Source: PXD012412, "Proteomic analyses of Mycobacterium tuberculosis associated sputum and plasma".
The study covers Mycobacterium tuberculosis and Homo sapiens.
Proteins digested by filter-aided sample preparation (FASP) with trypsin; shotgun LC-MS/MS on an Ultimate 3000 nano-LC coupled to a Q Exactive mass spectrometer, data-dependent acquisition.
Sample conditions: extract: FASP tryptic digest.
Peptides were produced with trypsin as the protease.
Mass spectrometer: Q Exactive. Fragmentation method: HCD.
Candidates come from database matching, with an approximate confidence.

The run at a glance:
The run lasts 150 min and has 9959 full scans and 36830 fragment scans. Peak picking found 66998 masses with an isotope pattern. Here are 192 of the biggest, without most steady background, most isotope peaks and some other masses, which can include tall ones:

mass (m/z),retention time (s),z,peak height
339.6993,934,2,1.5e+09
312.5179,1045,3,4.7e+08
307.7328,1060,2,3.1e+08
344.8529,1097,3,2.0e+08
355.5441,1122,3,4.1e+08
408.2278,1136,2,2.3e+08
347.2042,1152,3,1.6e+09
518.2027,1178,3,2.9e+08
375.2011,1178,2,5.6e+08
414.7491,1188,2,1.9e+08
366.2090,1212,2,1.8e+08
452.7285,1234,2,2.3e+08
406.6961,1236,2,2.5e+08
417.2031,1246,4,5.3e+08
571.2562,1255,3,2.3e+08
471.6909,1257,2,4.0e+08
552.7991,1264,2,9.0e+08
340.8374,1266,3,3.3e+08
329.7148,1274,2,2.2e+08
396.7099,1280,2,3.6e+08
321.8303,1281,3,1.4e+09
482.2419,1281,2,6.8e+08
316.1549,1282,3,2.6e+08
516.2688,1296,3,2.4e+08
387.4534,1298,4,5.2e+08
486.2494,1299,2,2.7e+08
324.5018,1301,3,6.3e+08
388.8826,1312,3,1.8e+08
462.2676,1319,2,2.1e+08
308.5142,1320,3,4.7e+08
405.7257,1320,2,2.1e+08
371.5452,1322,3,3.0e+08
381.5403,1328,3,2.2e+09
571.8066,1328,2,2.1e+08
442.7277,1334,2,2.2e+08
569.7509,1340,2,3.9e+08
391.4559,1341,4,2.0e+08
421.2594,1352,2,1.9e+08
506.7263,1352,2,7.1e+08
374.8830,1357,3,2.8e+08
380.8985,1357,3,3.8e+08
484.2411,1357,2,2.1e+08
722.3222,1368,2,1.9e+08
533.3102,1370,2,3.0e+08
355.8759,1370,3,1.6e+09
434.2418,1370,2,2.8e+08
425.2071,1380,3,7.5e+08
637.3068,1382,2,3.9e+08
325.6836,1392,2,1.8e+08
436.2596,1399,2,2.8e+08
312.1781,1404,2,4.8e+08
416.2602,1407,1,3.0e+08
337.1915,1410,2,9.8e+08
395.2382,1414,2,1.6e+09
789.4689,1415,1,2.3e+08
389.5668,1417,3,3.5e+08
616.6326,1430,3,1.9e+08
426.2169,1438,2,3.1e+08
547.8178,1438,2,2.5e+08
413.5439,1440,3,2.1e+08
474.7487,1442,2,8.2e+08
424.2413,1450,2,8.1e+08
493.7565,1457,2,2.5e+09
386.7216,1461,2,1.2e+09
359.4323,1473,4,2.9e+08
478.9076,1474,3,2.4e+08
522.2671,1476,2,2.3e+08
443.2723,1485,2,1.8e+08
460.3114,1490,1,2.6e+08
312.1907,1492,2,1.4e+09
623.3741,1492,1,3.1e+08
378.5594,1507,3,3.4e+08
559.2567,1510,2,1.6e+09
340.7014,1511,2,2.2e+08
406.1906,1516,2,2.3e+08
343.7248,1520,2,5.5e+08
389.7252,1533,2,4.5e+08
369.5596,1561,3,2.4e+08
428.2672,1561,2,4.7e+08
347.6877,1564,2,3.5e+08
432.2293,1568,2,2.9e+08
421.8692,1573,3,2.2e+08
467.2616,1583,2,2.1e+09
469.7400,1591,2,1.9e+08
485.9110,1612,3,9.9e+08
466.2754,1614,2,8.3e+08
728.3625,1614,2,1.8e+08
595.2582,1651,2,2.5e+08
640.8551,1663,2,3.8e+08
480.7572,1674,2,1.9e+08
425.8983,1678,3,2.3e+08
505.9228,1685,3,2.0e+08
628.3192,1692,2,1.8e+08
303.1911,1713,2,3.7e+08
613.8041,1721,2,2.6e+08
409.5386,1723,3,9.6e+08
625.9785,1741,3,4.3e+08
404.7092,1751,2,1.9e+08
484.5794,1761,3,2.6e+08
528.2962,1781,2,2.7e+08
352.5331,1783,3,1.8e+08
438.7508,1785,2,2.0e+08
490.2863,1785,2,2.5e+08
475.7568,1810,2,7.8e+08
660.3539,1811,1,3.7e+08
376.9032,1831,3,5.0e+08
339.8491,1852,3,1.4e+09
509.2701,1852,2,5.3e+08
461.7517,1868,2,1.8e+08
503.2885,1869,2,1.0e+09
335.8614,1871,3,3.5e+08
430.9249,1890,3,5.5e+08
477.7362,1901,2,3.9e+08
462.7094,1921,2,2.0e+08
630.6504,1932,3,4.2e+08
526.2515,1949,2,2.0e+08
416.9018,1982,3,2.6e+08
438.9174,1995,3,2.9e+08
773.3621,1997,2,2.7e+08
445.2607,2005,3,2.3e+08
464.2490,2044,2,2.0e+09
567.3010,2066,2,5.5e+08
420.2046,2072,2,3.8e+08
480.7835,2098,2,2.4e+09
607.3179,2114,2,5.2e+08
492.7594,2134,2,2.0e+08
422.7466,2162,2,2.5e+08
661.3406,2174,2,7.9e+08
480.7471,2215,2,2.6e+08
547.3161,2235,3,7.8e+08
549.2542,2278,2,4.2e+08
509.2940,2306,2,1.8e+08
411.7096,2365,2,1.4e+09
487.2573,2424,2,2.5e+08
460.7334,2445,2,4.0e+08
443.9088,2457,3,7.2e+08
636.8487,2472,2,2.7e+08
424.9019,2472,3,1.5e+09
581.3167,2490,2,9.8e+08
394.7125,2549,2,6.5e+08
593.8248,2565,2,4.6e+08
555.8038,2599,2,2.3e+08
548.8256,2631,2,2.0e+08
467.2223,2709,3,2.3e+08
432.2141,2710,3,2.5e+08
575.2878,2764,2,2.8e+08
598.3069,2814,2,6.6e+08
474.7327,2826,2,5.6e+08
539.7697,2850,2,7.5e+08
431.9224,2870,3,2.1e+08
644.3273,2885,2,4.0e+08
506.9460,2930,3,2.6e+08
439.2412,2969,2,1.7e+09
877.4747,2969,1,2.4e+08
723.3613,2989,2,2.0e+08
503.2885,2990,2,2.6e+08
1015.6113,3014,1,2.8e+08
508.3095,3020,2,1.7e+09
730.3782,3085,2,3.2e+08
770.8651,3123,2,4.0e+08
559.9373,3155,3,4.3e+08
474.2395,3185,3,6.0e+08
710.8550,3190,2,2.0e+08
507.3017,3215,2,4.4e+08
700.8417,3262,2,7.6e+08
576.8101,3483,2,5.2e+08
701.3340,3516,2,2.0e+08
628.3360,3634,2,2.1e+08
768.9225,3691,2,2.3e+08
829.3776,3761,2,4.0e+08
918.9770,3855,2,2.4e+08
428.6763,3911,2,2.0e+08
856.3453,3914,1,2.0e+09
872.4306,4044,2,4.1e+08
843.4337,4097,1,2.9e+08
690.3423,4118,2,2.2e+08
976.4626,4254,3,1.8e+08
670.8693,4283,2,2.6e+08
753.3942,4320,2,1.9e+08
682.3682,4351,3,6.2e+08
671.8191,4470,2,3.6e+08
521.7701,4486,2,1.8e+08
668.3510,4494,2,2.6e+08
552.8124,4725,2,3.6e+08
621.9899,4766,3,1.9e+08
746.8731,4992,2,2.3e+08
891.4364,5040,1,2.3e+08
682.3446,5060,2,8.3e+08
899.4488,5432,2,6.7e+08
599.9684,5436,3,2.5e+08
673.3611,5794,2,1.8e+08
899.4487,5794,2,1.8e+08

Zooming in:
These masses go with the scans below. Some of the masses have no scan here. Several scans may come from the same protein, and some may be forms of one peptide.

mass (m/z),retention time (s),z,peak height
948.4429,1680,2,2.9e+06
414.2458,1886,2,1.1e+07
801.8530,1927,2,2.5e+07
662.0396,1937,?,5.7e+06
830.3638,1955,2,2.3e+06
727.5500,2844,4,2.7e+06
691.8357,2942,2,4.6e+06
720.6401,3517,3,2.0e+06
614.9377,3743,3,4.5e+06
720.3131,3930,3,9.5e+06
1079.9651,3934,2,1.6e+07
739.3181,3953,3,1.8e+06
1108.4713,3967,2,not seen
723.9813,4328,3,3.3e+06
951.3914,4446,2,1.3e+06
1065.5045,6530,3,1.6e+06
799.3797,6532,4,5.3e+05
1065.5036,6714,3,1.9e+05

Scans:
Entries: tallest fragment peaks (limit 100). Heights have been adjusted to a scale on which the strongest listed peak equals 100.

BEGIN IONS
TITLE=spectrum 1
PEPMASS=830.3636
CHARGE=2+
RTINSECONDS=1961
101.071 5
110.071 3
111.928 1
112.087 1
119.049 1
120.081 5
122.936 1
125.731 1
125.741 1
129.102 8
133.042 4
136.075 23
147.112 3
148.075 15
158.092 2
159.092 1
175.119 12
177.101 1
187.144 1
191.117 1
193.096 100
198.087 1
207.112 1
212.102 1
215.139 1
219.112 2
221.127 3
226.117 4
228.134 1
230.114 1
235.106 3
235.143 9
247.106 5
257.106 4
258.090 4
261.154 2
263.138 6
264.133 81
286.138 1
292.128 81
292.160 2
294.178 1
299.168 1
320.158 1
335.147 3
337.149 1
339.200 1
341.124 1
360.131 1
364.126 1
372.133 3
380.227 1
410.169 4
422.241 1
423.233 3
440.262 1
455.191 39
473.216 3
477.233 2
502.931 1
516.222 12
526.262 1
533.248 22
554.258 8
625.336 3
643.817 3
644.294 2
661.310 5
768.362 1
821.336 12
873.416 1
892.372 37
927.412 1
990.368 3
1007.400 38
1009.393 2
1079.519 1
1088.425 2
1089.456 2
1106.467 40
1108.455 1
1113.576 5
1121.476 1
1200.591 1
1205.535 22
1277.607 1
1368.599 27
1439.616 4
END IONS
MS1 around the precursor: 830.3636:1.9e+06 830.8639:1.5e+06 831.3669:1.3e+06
Rank 1: [Carbamidomethyl]-YAYVVDAC[Carbamidomethyl]QPTC[Carbamidomethyl]R, 70% / another sequence or form, 30%
Source protein: Mucin-5B (MUC5B, Q9HC84), if the peptide is right
Fragment assignments: a1 = 193.096; a2 = 264.133; b2 = 292.128; y9 = 1106.467; b3 = 455.191; y8 = 1007.400; y7 = 892.372; y11 = 1368.599; immonium Y = 136.075; y4 = 533.248; y10 = 1205.535; y1 = 175.119; y6 = 821.336; y4-NH3 = 516.222; internal YV-CO = 235.143; b4 = 554.258; internal YV = 263.138; y5 = 661.310; immonium Q = 101.071; internal QP = 226.117; immonium C(cam) = 133.042; y8-NH3 = 990.368; y2 = 335.147; internal AY = 235.106; internal YVVD = 477.233; y1-NH3 = 158.092; immonium R-NH3 = 112.087; internal VDA = 286.138; a4 = 526.262; internal AY-CO = 207.112; internal AC[Carbamidomethyl]Q = 360.131

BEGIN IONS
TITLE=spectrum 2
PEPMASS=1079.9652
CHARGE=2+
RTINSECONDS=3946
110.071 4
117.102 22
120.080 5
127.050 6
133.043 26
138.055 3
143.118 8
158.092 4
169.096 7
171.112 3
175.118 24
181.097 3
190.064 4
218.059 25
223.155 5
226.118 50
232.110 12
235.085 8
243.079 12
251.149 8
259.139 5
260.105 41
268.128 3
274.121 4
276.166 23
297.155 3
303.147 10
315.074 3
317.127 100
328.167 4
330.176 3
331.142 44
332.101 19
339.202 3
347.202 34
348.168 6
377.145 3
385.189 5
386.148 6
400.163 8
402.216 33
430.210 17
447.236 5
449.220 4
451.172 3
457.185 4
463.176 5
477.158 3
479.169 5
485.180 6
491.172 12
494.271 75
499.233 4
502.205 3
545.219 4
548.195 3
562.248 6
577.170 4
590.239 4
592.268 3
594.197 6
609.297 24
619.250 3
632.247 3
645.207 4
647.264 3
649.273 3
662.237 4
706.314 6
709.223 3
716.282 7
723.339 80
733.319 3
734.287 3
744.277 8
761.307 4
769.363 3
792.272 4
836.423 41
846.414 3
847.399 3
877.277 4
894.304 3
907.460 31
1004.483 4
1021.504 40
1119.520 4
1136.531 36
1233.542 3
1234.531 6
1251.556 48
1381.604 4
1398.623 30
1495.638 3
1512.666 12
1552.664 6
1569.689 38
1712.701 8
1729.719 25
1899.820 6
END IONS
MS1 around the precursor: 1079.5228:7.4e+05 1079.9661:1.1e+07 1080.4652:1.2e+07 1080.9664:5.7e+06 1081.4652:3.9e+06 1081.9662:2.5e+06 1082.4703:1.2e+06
Rank 1: VC[Carbamidomethyl]GLC[Carbamidomethyl]GNFDDNAINDFATR, 99%
Source protein: Mucin-5B (MUC5B, Q9HC84)
Fragment assignments: b3 = 317.127; y6 = 723.339; y4 = 494.271; y11 = 1251.556; internal C[Carbamidomethyl]GL = 331.142; y7 = 836.423; b2 = 260.105; y9 = 1021.504; y14 = 1569.689; y10 = 1136.531; y3 = 347.202; a4 = 402.216; y8 = 907.460; y12 = 1398.623; immonium C(cam) = 133.043; internal C[Carbamidomethyl]G = 218.059; y15 = 1729.719; y1 = 175.118; y5 = 609.297; y2 = 276.166; internal C[Carbamidomethyl]GN = 332.101; b4 = 430.210; a2 = 232.110; y13 = 1512.666; internal C[Carbamidomethyl]GLC[Carbamidomethyl] = 491.172; internal GL-CO = 143.118; b7-NH3 = 744.277; y15-NH3 = 1712.701; y14-NH3 = 1552.664; y17 = 1899.820; y6-NH3 = 706.314; a5 = 562.248; y11-NH3 = 1234.531; internal C[Carbamidomethyl]GNF = 479.169; immonium F = 120.080; y2-NH3 = 259.139; y9-NH3 = 1004.483; internal LC[Carbamidomethyl] = 274.121; y1-NH3 = 158.092; b7 = 761.307; y12-NH3 = 1381.604; b5 = 590.239; internal C[Carbamidomethyl]G-CO = 190.064; internal GL = 171.112; internal NFD = 377.145; y13-NH3 = 1495.638; y5-NH3 = 592.268; y11-H2O = 1233.542; b6 = 647.264; y3-NH3 = 330.176

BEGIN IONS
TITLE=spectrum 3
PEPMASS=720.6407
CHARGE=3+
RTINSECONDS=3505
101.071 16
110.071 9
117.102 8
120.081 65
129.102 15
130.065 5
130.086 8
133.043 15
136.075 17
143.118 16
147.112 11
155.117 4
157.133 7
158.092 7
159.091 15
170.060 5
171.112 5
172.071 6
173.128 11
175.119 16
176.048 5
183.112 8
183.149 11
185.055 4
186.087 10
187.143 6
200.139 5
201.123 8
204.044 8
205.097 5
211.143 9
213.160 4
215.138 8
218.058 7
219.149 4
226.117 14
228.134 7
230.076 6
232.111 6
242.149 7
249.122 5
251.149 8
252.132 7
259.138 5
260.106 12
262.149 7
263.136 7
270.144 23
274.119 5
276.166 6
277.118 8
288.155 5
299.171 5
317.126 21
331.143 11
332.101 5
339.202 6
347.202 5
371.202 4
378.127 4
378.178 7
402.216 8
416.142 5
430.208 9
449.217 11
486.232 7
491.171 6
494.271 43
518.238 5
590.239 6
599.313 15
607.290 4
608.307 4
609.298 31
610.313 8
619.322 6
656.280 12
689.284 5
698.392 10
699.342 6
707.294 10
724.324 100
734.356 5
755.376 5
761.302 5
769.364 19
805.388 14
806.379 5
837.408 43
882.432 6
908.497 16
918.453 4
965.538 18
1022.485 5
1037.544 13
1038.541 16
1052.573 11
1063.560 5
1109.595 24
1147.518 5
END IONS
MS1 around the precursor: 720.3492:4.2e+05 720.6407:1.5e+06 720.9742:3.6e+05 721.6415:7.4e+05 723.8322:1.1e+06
Relative to scan 2, this peptide measures about 0.98 Da heavier. Shared peaks include scan 2's b4, b5, b7, y1, y2, y3, y4 and y5. Shifted by that mass: that scan's y6 to 724.324, y7 to 837.408, y9 to 1022.485.
Rank 1: VC[Carbamidomethyl]GLC[Carbamidomethyl]GNFDDNAIN[Deamidated]DFATR, 99%
Source protein: Mucin-5B (MUC5B, Q9HC84)
Fragment assignments: y6 = 724.324; immonium F = 120.081; y7 = 837.408; y4 = 494.271; y5 = 609.298; b3 = 317.126; y1 = 175.119; immonium C(cam) = 133.043; b2 = 260.106; internal C[Carbamidomethyl]GL = 331.143; y6-NH3 = 707.294; b4 = 430.208; a4 = 402.216; y1-NH3 = 158.092; b5 = 590.239; internal C[Carbamidomethyl]GLC[Carbamidomethyl] = 491.171; y2 = 276.166; a2 = 232.111; b7 = 761.302; internal NAI = 299.171; y2-NH3 = 259.138; y9 = 1022.485; internal DDNA = 416.142; internal C[Carbamidomethyl]GN = 332.101; y3 = 347.202; internal FDD = 378.127

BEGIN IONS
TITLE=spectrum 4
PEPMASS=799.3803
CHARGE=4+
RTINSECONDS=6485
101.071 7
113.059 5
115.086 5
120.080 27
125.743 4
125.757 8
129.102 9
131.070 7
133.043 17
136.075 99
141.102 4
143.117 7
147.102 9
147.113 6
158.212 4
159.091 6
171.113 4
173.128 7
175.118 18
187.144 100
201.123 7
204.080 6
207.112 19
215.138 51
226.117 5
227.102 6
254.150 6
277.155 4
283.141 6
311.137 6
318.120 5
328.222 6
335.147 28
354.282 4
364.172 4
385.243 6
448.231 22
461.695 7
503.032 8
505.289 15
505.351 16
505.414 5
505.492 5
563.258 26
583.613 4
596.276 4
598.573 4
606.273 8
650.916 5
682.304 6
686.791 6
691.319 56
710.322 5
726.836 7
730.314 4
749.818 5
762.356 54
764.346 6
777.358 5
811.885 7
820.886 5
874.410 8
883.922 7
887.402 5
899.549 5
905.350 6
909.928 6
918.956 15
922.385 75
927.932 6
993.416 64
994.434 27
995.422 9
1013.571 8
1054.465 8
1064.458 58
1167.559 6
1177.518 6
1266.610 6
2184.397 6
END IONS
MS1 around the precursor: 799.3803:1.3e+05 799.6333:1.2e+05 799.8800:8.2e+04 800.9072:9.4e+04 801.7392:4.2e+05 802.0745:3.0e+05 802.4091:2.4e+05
Rank 1: TLLGPAFAEC[Carbamidomethyl]HALVDSTAYLAAC[Carbamidomethyl]AQDLC[Carbamidomethyl]R, 90%
Source protein: Mucin-5B (MUC5B, Q9HC84)
Fragment assignments: a2 = 187.144; immonium Y = 136.075; y7 = 922.385; y8 = 993.416; y9 = 1064.458; y5 = 691.319; y6 = 762.356; b2 = 215.138; y2 = 335.147; immonium F = 120.080; y4 = 563.258; y3 = 448.231; y1 = 175.118; immonium C(cam) = 133.043; b18-H2O(2+) = 918.956; immonium Q = 101.071; internal LG-CO = 143.117; y7(2+) = 461.695; b3 = 328.222; b4 = 385.243; y7-NH3 = 905.350; y2-NH3 = 318.120; internal GPA = 226.117; internal YL = 277.155; internal LG = 171.113

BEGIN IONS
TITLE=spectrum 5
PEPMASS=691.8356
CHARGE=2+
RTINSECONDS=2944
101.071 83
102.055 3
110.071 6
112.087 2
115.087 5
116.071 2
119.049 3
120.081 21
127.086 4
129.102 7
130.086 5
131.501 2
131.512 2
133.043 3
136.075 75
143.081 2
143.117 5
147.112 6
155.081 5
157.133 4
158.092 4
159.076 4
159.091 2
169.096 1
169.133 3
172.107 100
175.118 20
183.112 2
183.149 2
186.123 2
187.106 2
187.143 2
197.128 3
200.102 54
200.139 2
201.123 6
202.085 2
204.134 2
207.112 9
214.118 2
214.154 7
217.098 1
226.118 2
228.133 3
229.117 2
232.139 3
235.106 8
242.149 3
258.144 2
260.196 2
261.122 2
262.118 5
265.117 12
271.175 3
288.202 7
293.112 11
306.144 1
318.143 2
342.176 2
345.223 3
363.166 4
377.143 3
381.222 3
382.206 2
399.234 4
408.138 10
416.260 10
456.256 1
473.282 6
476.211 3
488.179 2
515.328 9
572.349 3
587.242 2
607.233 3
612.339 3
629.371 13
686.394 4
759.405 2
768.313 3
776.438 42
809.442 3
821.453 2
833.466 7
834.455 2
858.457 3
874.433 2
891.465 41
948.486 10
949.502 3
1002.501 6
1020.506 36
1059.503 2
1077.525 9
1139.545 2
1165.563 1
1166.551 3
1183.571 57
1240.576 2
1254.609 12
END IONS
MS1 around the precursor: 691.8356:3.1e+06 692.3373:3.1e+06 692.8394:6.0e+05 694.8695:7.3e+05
Rank 1: [Carbamidomethyl]-AAYEDFNVQLR, 85% / another sequence or form, 15%
Source protein: Mucin-5B (MUC5B, Q9HC84)
Fragment assignments: a2 = 172.107; a1 = 101.071; immonium Y = 136.075; y9 = 1183.571; b2 = 200.102; y6 = 776.438; y7 = 891.465; y8 = 1020.506; immonium F = 120.081; y1 = 175.118; y5 = 629.371; internal YE-CO = 265.117; y10 = 1254.609; internal YE = 293.112; y3 = 416.260; internal YED = 408.138; y4 = 515.328; internal AY-CO = 207.112; internal AY = 235.106; y2 = 288.202; internal QL-CO = 214.154; y8-H2O = 1002.501; internal FN = 262.118; b3 = 363.166; y1-NH3 = 158.092; y3-NH3 = 399.234; y2-NH3 = 271.175; internal DFNV = 476.211; internal DFN = 377.143; y9-NH3 = 1166.551; internal VQ = 228.133; immonium E = 102.055; y5-NH3 = 612.339; internal QL = 242.149; b5 = 607.233; y7-NH3 = 874.433; internal VQ-CO = 200.139; y6-NH3 = 759.405; internal NV = 214.118; internal NV-CO = 186.123; internal NVQ = 342.176; immonium R-NH3 = 112.087; y9-H2O = 1165.563

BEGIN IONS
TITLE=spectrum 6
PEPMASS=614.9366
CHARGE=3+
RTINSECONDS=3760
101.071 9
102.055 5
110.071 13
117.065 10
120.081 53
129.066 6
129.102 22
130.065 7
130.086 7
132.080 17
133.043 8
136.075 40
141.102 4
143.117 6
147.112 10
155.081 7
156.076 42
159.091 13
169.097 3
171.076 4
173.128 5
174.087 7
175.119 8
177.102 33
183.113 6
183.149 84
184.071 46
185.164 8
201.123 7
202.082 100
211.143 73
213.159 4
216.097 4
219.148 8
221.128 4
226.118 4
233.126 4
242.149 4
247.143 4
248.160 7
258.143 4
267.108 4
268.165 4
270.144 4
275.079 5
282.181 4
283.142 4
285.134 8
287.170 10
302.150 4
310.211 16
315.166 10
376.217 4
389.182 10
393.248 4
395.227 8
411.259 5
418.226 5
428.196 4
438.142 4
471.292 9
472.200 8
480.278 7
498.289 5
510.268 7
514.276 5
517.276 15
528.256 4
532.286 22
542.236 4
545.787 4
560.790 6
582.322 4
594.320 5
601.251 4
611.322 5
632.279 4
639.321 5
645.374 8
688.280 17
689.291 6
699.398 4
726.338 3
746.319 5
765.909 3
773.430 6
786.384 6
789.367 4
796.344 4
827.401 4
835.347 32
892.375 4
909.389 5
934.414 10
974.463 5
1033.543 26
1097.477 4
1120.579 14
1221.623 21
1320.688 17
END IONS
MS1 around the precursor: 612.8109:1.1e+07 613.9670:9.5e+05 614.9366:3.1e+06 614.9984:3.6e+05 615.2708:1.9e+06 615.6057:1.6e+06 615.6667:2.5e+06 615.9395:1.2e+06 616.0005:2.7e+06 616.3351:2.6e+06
Rank 1: [Carbamidomethyl]-FPGLC[Carbamidomethyl]NYVFSEHC[Carbamidomethyl]R, 70% / another sequence or form, 30%
Source protein: Mucin-5B (MUC5B, Q9HC84), if the peptide is right
Fragment assignments: immonium F = 120.081; immonium Y = 136.075; a1 = 177.102; y6 = 835.347; y5 = 688.280; immonium H = 110.071; y7 = 934.414; immonium C(cam) = 133.043; y1 = 175.119; y3 = 472.200; immonium E = 102.055; b7 = 909.389; b6 = 746.319; y4 = 601.251; internal C[Carbamidomethyl]NY = 438.142; internal PGLC[Carbamidomethyl] = 428.196; b7-NH3 = 892.375; internal PGLC[Carbamidomethyl]N = 542.236; y8 = 1097.477; internal PGL = 268.165; b2 = 302.150; b5 = 632.279

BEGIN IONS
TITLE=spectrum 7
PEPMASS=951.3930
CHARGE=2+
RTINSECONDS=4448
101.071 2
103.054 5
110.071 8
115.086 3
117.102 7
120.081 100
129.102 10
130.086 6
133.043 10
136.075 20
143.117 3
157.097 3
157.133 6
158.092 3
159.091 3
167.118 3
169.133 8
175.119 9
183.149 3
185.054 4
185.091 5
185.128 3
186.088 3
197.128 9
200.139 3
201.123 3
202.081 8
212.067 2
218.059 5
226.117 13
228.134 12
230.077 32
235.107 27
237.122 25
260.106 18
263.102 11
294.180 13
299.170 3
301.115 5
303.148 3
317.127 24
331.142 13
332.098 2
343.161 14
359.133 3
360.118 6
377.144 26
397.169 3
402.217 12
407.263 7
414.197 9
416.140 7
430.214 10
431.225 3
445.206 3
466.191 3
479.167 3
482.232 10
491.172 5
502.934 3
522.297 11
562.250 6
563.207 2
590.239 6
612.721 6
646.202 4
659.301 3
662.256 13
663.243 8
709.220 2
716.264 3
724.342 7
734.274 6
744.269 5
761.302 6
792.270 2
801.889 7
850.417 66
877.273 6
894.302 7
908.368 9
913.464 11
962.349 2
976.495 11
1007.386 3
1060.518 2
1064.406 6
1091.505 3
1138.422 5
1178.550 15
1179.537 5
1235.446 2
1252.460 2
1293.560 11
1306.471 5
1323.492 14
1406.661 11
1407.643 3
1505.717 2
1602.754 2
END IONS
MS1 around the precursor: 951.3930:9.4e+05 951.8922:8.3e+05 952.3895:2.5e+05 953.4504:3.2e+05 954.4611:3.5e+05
Against scan 2, the neutral mass is about 257.14 Da lighter. The peaks in common include that scan's b2, b3, b4, b5 and b7. Moved by the same mass: scan 2's y4 to 237.122 (y2 here), y6 to 466.191 (y4 here).
Rank 1: VC[Carbamidomethyl]GLC[Carbamidomethyl]GNFDDNAINDFA, 99%
Source protein: Mucin-5B (MUC5B, Q9HC84)
Fragment assignments: immonium F = 120.081; internal NFD = 377.144; y2 = 237.122; b3 = 317.127; b2 = 260.106; b12 = 1323.492; internal IND = 343.161; internal C[Carbamidomethyl]GL = 331.142; a4 = 402.217; immonium C(cam) = 133.043; b4 = 430.214; b8 = 908.368; internal DNAI = 414.197; internal DDNA = 416.140; y5-NH3 = 562.250; b7 = 761.302; b5 = 590.239; b12-NH3 = 1306.471; b7-NH3 = 744.269; internal C[Carbamidomethyl]GLC[Carbamidomethyl] = 491.172; internal DNA = 301.115; b10 = 1138.422; internal NAI = 299.170; internal C[Carbamidomethyl]GNF = 479.167; y4 = 466.191; b11-NH3 = 1235.446; internal C[Carbamidomethyl]GN = 332.098; b11 = 1252.460

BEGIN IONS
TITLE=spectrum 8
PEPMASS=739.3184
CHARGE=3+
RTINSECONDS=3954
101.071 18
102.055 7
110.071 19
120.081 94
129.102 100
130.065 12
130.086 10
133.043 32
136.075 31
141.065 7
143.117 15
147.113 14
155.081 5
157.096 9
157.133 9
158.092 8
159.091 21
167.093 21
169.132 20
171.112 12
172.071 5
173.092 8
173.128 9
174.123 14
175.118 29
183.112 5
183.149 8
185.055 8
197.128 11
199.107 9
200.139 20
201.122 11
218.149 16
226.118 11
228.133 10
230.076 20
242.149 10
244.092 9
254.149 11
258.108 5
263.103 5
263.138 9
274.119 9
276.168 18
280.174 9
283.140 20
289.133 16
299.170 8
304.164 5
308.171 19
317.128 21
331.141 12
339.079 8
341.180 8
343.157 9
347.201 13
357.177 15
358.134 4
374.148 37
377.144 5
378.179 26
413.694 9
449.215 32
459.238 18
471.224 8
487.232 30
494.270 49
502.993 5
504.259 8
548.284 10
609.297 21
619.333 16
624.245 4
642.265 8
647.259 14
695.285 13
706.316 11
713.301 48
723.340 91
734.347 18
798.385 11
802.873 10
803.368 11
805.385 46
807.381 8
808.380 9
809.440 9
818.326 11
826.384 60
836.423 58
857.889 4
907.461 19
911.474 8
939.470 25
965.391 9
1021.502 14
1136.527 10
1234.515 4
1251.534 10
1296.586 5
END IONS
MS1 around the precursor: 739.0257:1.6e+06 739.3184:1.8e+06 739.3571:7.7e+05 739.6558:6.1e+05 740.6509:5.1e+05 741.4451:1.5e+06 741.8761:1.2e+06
Relative to scan 2, this peptide measures about 57.02 Da heavier. Recurring here: scan 2's y3, y4, y5, y6, y7, y8, y9 and y10. Moved by the same mass: that scan's b2 to 317.128, b3 to 374.148, b4 to 487.232, b5 to 647.259, b7 to 818.326.
Rank 1: [Carbamidomethyl]-VC[Carbamidomethyl]GLC[Carbamidomethyl]GNFDDNAINDFATR, 90%
Source protein: Mucin-5B (MUC5B, Q9HC84)
Fragment assignments: a1 = 129.102; immonium F = 120.081; y6 = 723.340; y7 = 836.423; y4 = 494.270; b3 = 374.148; immonium C(cam) = 133.043; b4 = 487.232; y1 = 175.118; y5 = 609.297; b2 = 317.128; y8 = 907.461; a4 = 459.238; y2 = 276.168; a2 = 289.133; y9 = 1021.502; b5 = 647.259; y3 = 347.201; internal C[Carbamidomethyl]GL = 331.141; y6-NH3 = 706.316; b7 = 818.326; y10 = 1136.527; b8 = 965.391; internal IND = 343.157; b1 = 157.096; internal NAI = 299.170; y1-NH3 = 158.092; internal NFD = 377.144

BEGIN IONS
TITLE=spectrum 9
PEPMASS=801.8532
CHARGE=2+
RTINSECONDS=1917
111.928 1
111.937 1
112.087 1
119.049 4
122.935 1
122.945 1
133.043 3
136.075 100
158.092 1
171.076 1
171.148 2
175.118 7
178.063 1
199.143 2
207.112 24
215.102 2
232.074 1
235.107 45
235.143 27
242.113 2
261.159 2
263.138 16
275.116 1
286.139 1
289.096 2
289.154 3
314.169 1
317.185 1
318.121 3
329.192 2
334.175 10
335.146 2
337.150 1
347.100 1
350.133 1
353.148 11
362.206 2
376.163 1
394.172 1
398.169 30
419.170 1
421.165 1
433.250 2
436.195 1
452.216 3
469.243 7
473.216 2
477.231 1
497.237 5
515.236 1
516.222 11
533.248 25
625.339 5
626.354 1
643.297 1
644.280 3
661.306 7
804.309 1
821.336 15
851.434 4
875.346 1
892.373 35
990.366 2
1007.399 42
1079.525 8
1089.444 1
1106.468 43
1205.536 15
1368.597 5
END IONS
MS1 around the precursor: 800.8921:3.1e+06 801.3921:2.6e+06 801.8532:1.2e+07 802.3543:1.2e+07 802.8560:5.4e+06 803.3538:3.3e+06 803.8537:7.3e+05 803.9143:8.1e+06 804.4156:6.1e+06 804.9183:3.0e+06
Rank 1: YAYVVDAC[Carbamidomethyl]QPTC[Carbamidomethyl]R, 99%
Source protein: Mucin-5B (MUC5B, Q9HC84)
Fragment assignments: immonium Y = 136.075; b2 = 235.107; y9 = 1106.468; y8 = 1007.399; y7 = 892.373; b3 = 398.169; internal YV-CO = 235.143; y4 = 533.248; a2 = 207.112; internal YV = 263.138; y6 = 821.336; y10 = 1205.536; y4-NH3 = 516.222; internal AYV = 334.175; y1 = 175.118; a4 = 469.243; y5 = 661.306; b4 = 497.237; y11 = 1368.597; y5-NH3 = 644.280; y2-NH3 = 318.121; immonium C(cam) = 133.043; internal VV-CO = 171.148; y2 = 335.146; internal YVV = 362.206; internal C[Carbamidomethyl]Q = 289.096; y8-NH3 = 990.366; internal VV = 199.143; internal VD = 215.102; internal DAC[Carbamidomethyl] = 347.100; internal VDA = 286.139; y9-NH3 = 1089.444; y3 = 436.195; y5-H2O = 643.297; internal YVVD = 477.231; internal VVD = 314.169; y1-NH3 = 158.092; y6-NH3 = 804.309; internal AC[Carbamidomethyl] = 232.074; immonium R-NH3 = 112.087; y7-NH3 = 875.346; y3-NH3 = 419.170; y4-H2O = 515.236

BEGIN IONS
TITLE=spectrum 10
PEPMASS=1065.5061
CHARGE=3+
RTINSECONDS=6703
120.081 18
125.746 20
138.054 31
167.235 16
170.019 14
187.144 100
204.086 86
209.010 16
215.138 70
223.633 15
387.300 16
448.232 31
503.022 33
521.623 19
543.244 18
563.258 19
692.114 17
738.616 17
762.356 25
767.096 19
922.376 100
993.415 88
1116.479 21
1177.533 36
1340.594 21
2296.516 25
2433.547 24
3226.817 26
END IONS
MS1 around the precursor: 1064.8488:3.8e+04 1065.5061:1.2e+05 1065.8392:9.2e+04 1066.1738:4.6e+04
The same neutral mass as scan 4, at another charge, but 4 min later. Recurring here: scan 4's b2, y3, y4, y6, y7 and y8.
Rank 1: TLLGPAFAEC[Carbamidomethyl]HALVDSTAYLAAC[Carbamidomethyl]AQDLC[Carbamidomethyl]R, 90%
Source protein: Mucin-5B (MUC5B, Q9HC84)
Fragment assignments: y7 = 922.376; a2 = 187.144; y8 = 993.415; b2 = 215.138; y10 = 1177.533; y3 = 448.232; y6 = 762.356; y11 = 1340.594; y4 = 563.258; immonium F = 120.081

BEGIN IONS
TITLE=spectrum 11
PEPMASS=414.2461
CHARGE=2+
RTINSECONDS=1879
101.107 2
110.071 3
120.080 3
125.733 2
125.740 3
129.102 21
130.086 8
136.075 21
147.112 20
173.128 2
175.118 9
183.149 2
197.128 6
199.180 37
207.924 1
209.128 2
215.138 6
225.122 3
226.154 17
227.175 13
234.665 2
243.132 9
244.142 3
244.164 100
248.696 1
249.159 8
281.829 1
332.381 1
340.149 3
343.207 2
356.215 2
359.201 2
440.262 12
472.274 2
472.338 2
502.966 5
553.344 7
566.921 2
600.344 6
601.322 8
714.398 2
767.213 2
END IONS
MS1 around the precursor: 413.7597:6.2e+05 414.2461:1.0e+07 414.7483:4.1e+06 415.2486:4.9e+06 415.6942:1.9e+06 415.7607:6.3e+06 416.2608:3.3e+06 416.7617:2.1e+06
Rank 1: LLELDPK, 98%
Source protein: Mucin-5B (MUC5B, Q9HC84)
Fragment assignments: y2 = 244.164; a2 = 199.180; y1-H2O = 129.102; y1 = 147.112; y2-H2O = 226.154; b2 = 227.175; internal LE = 243.132; y1-NH3 = 130.086; y5 = 601.322; internal LE-CO = 215.138; internal LE-H2O = 225.122; immonium K = 101.107; y4 = 472.274; y6 = 714.398; b3 = 356.215

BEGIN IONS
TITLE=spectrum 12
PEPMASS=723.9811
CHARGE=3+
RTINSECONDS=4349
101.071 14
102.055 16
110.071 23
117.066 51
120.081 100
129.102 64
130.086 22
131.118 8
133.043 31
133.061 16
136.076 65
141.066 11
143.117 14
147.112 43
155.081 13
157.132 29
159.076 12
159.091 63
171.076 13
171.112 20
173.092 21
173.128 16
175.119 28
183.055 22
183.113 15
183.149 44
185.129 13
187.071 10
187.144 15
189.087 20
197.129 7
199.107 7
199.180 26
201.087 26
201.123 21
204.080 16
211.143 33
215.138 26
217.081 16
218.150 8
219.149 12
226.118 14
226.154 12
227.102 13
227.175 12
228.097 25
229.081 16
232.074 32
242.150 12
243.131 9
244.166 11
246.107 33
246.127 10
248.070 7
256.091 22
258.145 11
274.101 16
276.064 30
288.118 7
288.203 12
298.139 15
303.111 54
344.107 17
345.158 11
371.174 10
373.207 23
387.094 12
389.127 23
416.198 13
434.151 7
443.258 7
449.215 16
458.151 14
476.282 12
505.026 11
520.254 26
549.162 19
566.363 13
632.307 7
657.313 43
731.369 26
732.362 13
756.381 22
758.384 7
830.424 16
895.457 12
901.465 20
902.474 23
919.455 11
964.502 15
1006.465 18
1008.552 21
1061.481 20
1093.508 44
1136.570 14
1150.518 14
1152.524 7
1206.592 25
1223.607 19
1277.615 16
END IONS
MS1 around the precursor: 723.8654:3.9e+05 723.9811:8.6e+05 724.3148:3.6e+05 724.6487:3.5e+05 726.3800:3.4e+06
Rank 1: [Carbamidomethyl]-SEDC[Carbamidomethyl]LC[Carbamidomethyl]AALSSYVHAC[Carbamidomethyl]AAK, 70% / another sequence or form, 30%
Source protein: Mucin-5B (MUC5B, Q9HC84) (or a close relative), if the peptide is right
Fragment assignments: immonium Y = 136.076; y1-H2O = 129.102; internal C[Carbamidomethyl]AA = 303.111; a1 = 117.066; y10 = 1093.508; y6 = 657.313; y1 = 147.112; a2 = 246.107; immonium C(cam) = 133.043; y5 = 520.254; y11 = 1206.592; immonium H = 110.071; b3 = 389.127; y7 = 756.381; y1-NH3 = 130.086; b2-H2O = 256.091; y2-NH3 = 201.123; b4 = 549.162; y9 = 1006.465; b2 = 274.101; immonium E = 102.055; y12 = 1277.615; y4 = 449.215; internal LC[Carbamidomethyl]AA = 416.198; y8 = 919.455; internal LC[Carbamidomethyl]A = 345.158; y2 = 218.150; internal C[Carbamidomethyl]LC[Carbamidomethyl] = 434.151

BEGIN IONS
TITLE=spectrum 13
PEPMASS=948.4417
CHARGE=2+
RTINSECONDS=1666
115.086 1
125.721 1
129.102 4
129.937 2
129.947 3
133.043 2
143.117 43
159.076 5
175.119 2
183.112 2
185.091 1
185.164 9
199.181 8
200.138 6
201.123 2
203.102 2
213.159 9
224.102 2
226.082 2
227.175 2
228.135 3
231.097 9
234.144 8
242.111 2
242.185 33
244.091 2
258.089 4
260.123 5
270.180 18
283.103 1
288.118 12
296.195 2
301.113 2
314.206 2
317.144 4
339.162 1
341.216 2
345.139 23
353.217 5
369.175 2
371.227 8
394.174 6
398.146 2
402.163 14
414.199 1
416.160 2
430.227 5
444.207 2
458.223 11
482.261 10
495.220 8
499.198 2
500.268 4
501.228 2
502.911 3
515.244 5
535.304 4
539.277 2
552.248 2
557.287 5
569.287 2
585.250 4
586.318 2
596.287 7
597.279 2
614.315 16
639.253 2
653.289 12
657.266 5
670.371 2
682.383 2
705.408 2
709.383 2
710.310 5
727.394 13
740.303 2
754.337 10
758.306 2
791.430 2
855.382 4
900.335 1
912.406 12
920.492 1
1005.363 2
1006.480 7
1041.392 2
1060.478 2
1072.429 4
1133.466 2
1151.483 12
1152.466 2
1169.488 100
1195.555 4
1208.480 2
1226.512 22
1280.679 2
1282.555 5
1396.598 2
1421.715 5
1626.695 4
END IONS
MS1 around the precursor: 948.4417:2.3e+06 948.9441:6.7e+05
Rank 1: [Carbamidomethyl]-IVTENIPC[Carbamidomethyl]GTTGTTC[Carbamidomethyl]SK, 70% / another sequence or form, 30%
Source protein: Mucin-5B (MUC5B, Q9HC84), if the peptide is right
Fragment assignments: y11 = 1169.488; a1 = 143.117; a2 = 242.185; internal TEN = 345.139; b2 = 270.180; b5 = 614.315; b6 = 727.394; y6 = 653.289; y11-H2O = 1151.483; y9 = 912.406; internal TENI = 458.223; b4-H2O = 482.261; y7 = 754.337; internal TE = 231.097; y2 = 234.144; y4 = 495.220; b3 = 371.227; internal NI-CO = 200.138; y3 = 394.174; internal GTT = 260.123; b3-H2O = 353.217; internal GT = 159.076; internal PC[Carbamidomethyl] = 258.089; b4 = 500.268; y10 = 1072.429; y11(2+) = 585.250; y15 = 1626.695; internal GTTG = 317.144; y8 = 855.382; y1-H2O = 129.102; internal NI = 228.135; internal PC[Carbamidomethyl]GT = 416.160; internal TT = 203.102; b5-NH3 = 597.279; y13 = 1396.598; immonium C(cam) = 133.043; internal EN-H2O = 226.082; internal VTEN = 444.207; y11-NH3 = 1152.466; a5 = 586.318; internal VT = 201.123; internal GTT-H2O = 242.111; b6-H2O = 709.383; internal EN = 244.091; internal VT-H2O = 183.112; internal TT-H2O = 185.091

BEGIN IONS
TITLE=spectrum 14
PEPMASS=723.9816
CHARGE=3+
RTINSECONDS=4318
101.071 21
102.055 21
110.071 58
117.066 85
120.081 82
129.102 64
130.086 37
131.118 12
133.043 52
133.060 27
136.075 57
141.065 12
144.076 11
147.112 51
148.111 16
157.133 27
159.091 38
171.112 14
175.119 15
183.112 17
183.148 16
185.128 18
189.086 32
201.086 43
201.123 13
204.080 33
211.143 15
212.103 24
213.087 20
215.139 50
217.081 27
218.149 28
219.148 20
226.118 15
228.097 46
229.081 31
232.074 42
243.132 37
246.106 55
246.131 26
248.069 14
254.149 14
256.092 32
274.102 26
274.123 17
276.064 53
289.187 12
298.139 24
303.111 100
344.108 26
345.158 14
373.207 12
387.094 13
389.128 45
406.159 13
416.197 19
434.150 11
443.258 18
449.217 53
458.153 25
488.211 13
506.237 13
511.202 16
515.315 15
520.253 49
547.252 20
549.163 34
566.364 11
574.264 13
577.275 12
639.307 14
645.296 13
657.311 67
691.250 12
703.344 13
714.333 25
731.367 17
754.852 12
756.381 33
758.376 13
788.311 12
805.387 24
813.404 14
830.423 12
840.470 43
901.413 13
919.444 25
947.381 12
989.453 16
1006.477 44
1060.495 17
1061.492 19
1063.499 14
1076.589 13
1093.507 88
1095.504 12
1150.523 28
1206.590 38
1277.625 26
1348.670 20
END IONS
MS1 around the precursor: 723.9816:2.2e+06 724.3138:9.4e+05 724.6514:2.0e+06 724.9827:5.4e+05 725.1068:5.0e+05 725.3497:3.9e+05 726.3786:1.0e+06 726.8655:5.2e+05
Rank 1: [Carbamidomethyl]-SEDC[Carbamidomethyl]LC[Carbamidomethyl]AALSSYVHAC[Carbamidomethyl]AAK, 70% / another sequence or form, 30%
Source protein: Mucin-5B (MUC5B, Q9HC84) (or a close relative), if the peptide is right
Fragment assignments: internal C[Carbamidomethyl]AA = 303.111; y10 = 1093.507; a1 = 117.066; y6 = 657.311; y1-H2O = 129.102; immonium H = 110.071; immonium Y = 136.075; a2 = 246.106; y4 = 449.217; immonium C(cam) = 133.043; y1 = 147.112; y5 = 520.253; b3 = 389.128; y9 = 1006.477; y11 = 1206.590; y1-NH3 = 130.086; b4 = 549.163; y7 = 756.381; b2-H2O = 256.092; y2 = 218.149; y12 = 1277.625; b2 = 274.102; y8 = 919.444; immonium E = 102.055; y13 = 1348.670; y10(2+) = 547.252; internal LC[Carbamidomethyl]AA = 416.197; y9-NH3 = 989.453; internal LC[Carbamidomethyl]A = 345.158; y2-NH3 = 201.123; y14(2+) = 754.852; y3 = 289.187; internal C[Carbamidomethyl]LC[Carbamidomethyl] = 434.150

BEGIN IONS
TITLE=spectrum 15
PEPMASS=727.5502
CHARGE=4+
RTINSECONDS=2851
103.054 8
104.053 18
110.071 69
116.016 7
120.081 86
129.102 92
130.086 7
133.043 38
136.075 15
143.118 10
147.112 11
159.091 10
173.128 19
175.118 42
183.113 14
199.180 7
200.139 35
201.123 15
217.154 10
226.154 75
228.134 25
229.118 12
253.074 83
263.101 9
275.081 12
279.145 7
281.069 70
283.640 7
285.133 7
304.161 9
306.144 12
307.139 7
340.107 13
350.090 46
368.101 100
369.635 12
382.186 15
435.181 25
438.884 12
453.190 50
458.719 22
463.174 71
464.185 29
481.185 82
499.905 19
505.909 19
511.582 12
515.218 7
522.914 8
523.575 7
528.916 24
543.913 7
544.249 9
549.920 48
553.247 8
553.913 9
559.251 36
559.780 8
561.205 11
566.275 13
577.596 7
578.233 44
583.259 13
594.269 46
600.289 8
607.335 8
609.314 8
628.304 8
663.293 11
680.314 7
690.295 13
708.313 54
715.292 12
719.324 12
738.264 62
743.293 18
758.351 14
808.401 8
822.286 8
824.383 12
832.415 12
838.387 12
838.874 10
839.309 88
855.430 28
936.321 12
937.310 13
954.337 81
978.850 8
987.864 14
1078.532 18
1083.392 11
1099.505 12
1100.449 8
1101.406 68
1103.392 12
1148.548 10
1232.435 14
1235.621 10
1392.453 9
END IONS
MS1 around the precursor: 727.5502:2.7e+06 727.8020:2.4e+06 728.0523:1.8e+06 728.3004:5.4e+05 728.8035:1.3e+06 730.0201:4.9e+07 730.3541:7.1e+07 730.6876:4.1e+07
Rank 1: C[Pyro-carbamidomethyl]HSIINPKPFHSNC[Carbamidomethyl]MFDTC[Carbamidomethyl]NC[Carbamidomethyl]ER, 75% / another sequence or form, 25%
Source protein: Mucin-5B (MUC5B, Q9HC84), if the peptide is right
Fragment assignments: b3 = 368.101; y6 = 839.309; immonium F = 120.081; a2 = 253.074; b4 = 481.185; y7 = 954.337; internal PK = 226.154; b4-H2O = 463.174; b2 = 281.069; immonium H = 110.071; y8 = 1101.406; y5 = 738.264; b6 = 708.313; a4 = 453.190; b3-H2O = 350.090; b5 = 594.269; y4 = 578.233; y1 = 175.118; immonium C(cam) = 133.043; b14(3+) = 559.251; internal IN-CO = 200.139; y3 = 464.185; internal IN = 228.134; b8-NH3(2+) = 458.719; internal SI-CO = 173.128; b13(3+) = 505.909; immonium M = 104.053; internal PFHSNC[Carbamidomethyl] = 743.293; internal SI = 201.123; internal PFH = 382.186; internal SI-H2O = 183.113; y15(2+) = 987.864; y9 = 1232.435; y7-NH3 = 937.310; a3 = 340.107; internal PFHSN = 583.259; b17(3+) = 690.295; a5 = 566.275; internal NC[Carbamidomethyl] = 275.081; y7-H2O = 936.321; y5(2+) = 369.635; b11(3+) = 438.884; y4-NH3 = 561.205; y8-H2O = 1083.392; internal FD = 263.101; y2 = 304.161; y6-NH3 = 822.286; internal PKPFH = 607.335; y17(2+) = 1100.449; a6 = 680.314; internal FH = 285.133; a1 = 116.016

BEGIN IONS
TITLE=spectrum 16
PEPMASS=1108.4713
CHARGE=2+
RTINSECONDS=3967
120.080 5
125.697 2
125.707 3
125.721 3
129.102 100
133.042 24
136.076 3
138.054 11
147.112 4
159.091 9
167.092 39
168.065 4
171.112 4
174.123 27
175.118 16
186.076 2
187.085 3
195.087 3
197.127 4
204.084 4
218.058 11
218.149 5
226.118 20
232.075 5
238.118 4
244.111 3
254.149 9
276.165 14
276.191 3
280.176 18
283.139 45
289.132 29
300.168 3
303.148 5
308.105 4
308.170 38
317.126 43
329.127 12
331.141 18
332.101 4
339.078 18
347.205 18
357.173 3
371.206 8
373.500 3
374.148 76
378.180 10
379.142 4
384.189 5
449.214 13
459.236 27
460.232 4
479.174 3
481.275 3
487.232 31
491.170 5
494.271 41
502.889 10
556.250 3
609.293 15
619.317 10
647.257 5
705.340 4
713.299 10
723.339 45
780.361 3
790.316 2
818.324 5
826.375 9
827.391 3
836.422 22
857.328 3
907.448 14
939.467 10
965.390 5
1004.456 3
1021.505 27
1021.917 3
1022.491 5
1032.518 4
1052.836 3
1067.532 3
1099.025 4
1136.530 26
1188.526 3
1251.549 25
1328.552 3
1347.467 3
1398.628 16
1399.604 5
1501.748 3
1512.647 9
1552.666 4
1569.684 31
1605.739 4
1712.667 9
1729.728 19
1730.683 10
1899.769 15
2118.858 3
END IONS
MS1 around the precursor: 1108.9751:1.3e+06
Same neutral mass as scan 8, at another charge and at about the same time. Shared peaks include that scan's y3, y4, y5, y6, y7, y8, y9 and y10.
Rank 1: [Carbamidomethyl]-VC[Carbamidomethyl]GLC[Carbamidomethyl]GNFDDNAINDFATR, 90%
Source protein: Mucin-5B (MUC5B, Q9HC84)
Fragment assignments: a1 = 129.102; b3 = 374.148; y6 = 723.339; b2 = 317.126; y4 = 494.271; b4 = 487.232; y14 = 1569.684; a2 = 289.132; y9 = 1021.505; a4 = 459.236; y10 = 1136.530; y11 = 1251.549; immonium C(cam) = 133.042; y7 = 836.422; y15 = 1729.728; internal C[Carbamidomethyl]GL = 331.141; y3 = 347.205; y1 = 175.118; y12 = 1398.628; y5 = 609.293; y2 = 276.165; y8 = 907.448; internal C[Carbamidomethyl]G = 218.058; b8 = 965.390; immonium F = 120.080; b5 = 647.257; internal C[Carbamidomethyl]GLC[Carbamidomethyl] = 491.170; b7 = 818.324; internal GL = 171.112; y14-NH3 = 1552.666; internal C[Carbamidomethyl]GN = 332.101; y18-NH3(2+) = 1021.917

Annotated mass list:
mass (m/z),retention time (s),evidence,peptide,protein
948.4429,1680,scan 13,[Carbamidomethyl]-IVTENIPC[Carbamidomethyl]GTTGTTC[Carbamidomethyl]SK (uncertain),"MUC5B, if the peptide is right"
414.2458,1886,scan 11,LLELDPK,MUC5B
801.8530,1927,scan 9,YAYVVDAC[Carbamidomethyl]QPTC[Carbamidomethyl]R,MUC5B
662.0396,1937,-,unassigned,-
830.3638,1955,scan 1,[Carbamidomethyl]-YAYVVDAC[Carbamidomethyl]QPTC[Carbamidomethyl]R (uncertain),"MUC5B, if the peptide is right"
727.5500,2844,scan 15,C[Pyro-carbamidomethyl]HSIINPKPFHSNC[Carbamidomethyl]MFDTC[Carbamidomethyl]NC[Carbamidomethyl]ER (uncertain),"MUC5B, if the peptide is right"
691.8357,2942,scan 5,[Carbamidomethyl]-AAYEDFNVQLR,MUC5B
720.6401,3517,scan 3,VC[Carbamidomethyl]GLC[Carbamidomethyl]GNFDDNAIN[Deamidated]DFATR,MUC5B
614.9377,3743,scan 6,[Carbamidomethyl]-FPGLC[Carbamidomethyl]NYVFSEHC[Carbamidomethyl]R (uncertain),"MUC5B, if the peptide is right"
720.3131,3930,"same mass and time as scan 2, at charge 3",VC[Carbamidomethyl]GLC[Carbamidomethyl]GNFDDNAINDFATR,MUC5B
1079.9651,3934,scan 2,VC[Carbamidomethyl]GLC[Carbamidomethyl]GNFDDNAINDFATR,MUC5B
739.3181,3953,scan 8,[Carbamidomethyl]-VC[Carbamidomethyl]GLC[Carbamidomethyl]GNFDDNAINDFATR,MUC5B
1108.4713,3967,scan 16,[Carbamidomethyl]-VC[Carbamidomethyl]GLC[Carbamidomethyl]GNFDDNAINDFATR,MUC5B
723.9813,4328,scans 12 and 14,[Carbamidomethyl]-SEDC[Carbamidomethyl]LC[Carbamidomethyl]AALSSYVHAC[Carbamidomethyl]AAK (uncertain),"MUC5B (or a close relative), if the peptide is right"
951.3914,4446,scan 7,VC[Carbamidomethyl]GLC[Carbamidomethyl]GNFDDNAINDFA,MUC5B
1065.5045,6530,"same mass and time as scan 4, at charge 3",TLLGPAFAEC[Carbamidomethyl]HALVDSTAYLAAC[Carbamidomethyl]AQDLC[Carbamidomethyl]R,MUC5B
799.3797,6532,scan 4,TLLGPAFAEC[Carbamidomethyl]HALVDSTAYLAAC[Carbamidomethyl]AQDLC[Carbamidomethyl]R,MUC5B
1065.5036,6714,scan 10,TLLGPAFAEC[Carbamidomethyl]HALVDSTAYLAAC[Carbamidomethyl]AQDLC[Carbamidomethyl]R,MUC5B

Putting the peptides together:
- Scans 2, 3, 4, 5, 7, 8, 9, 10, 11 and 16: 6 peptides of Mucin-5B (MUC5B, Q9HC84). These scans cover residues 109-119, 192-198, 265-293, 701-713 and 1022-1040 of its 5762 residues. Scans 1, 6, 12, 13, 14 and 15 may belong here too.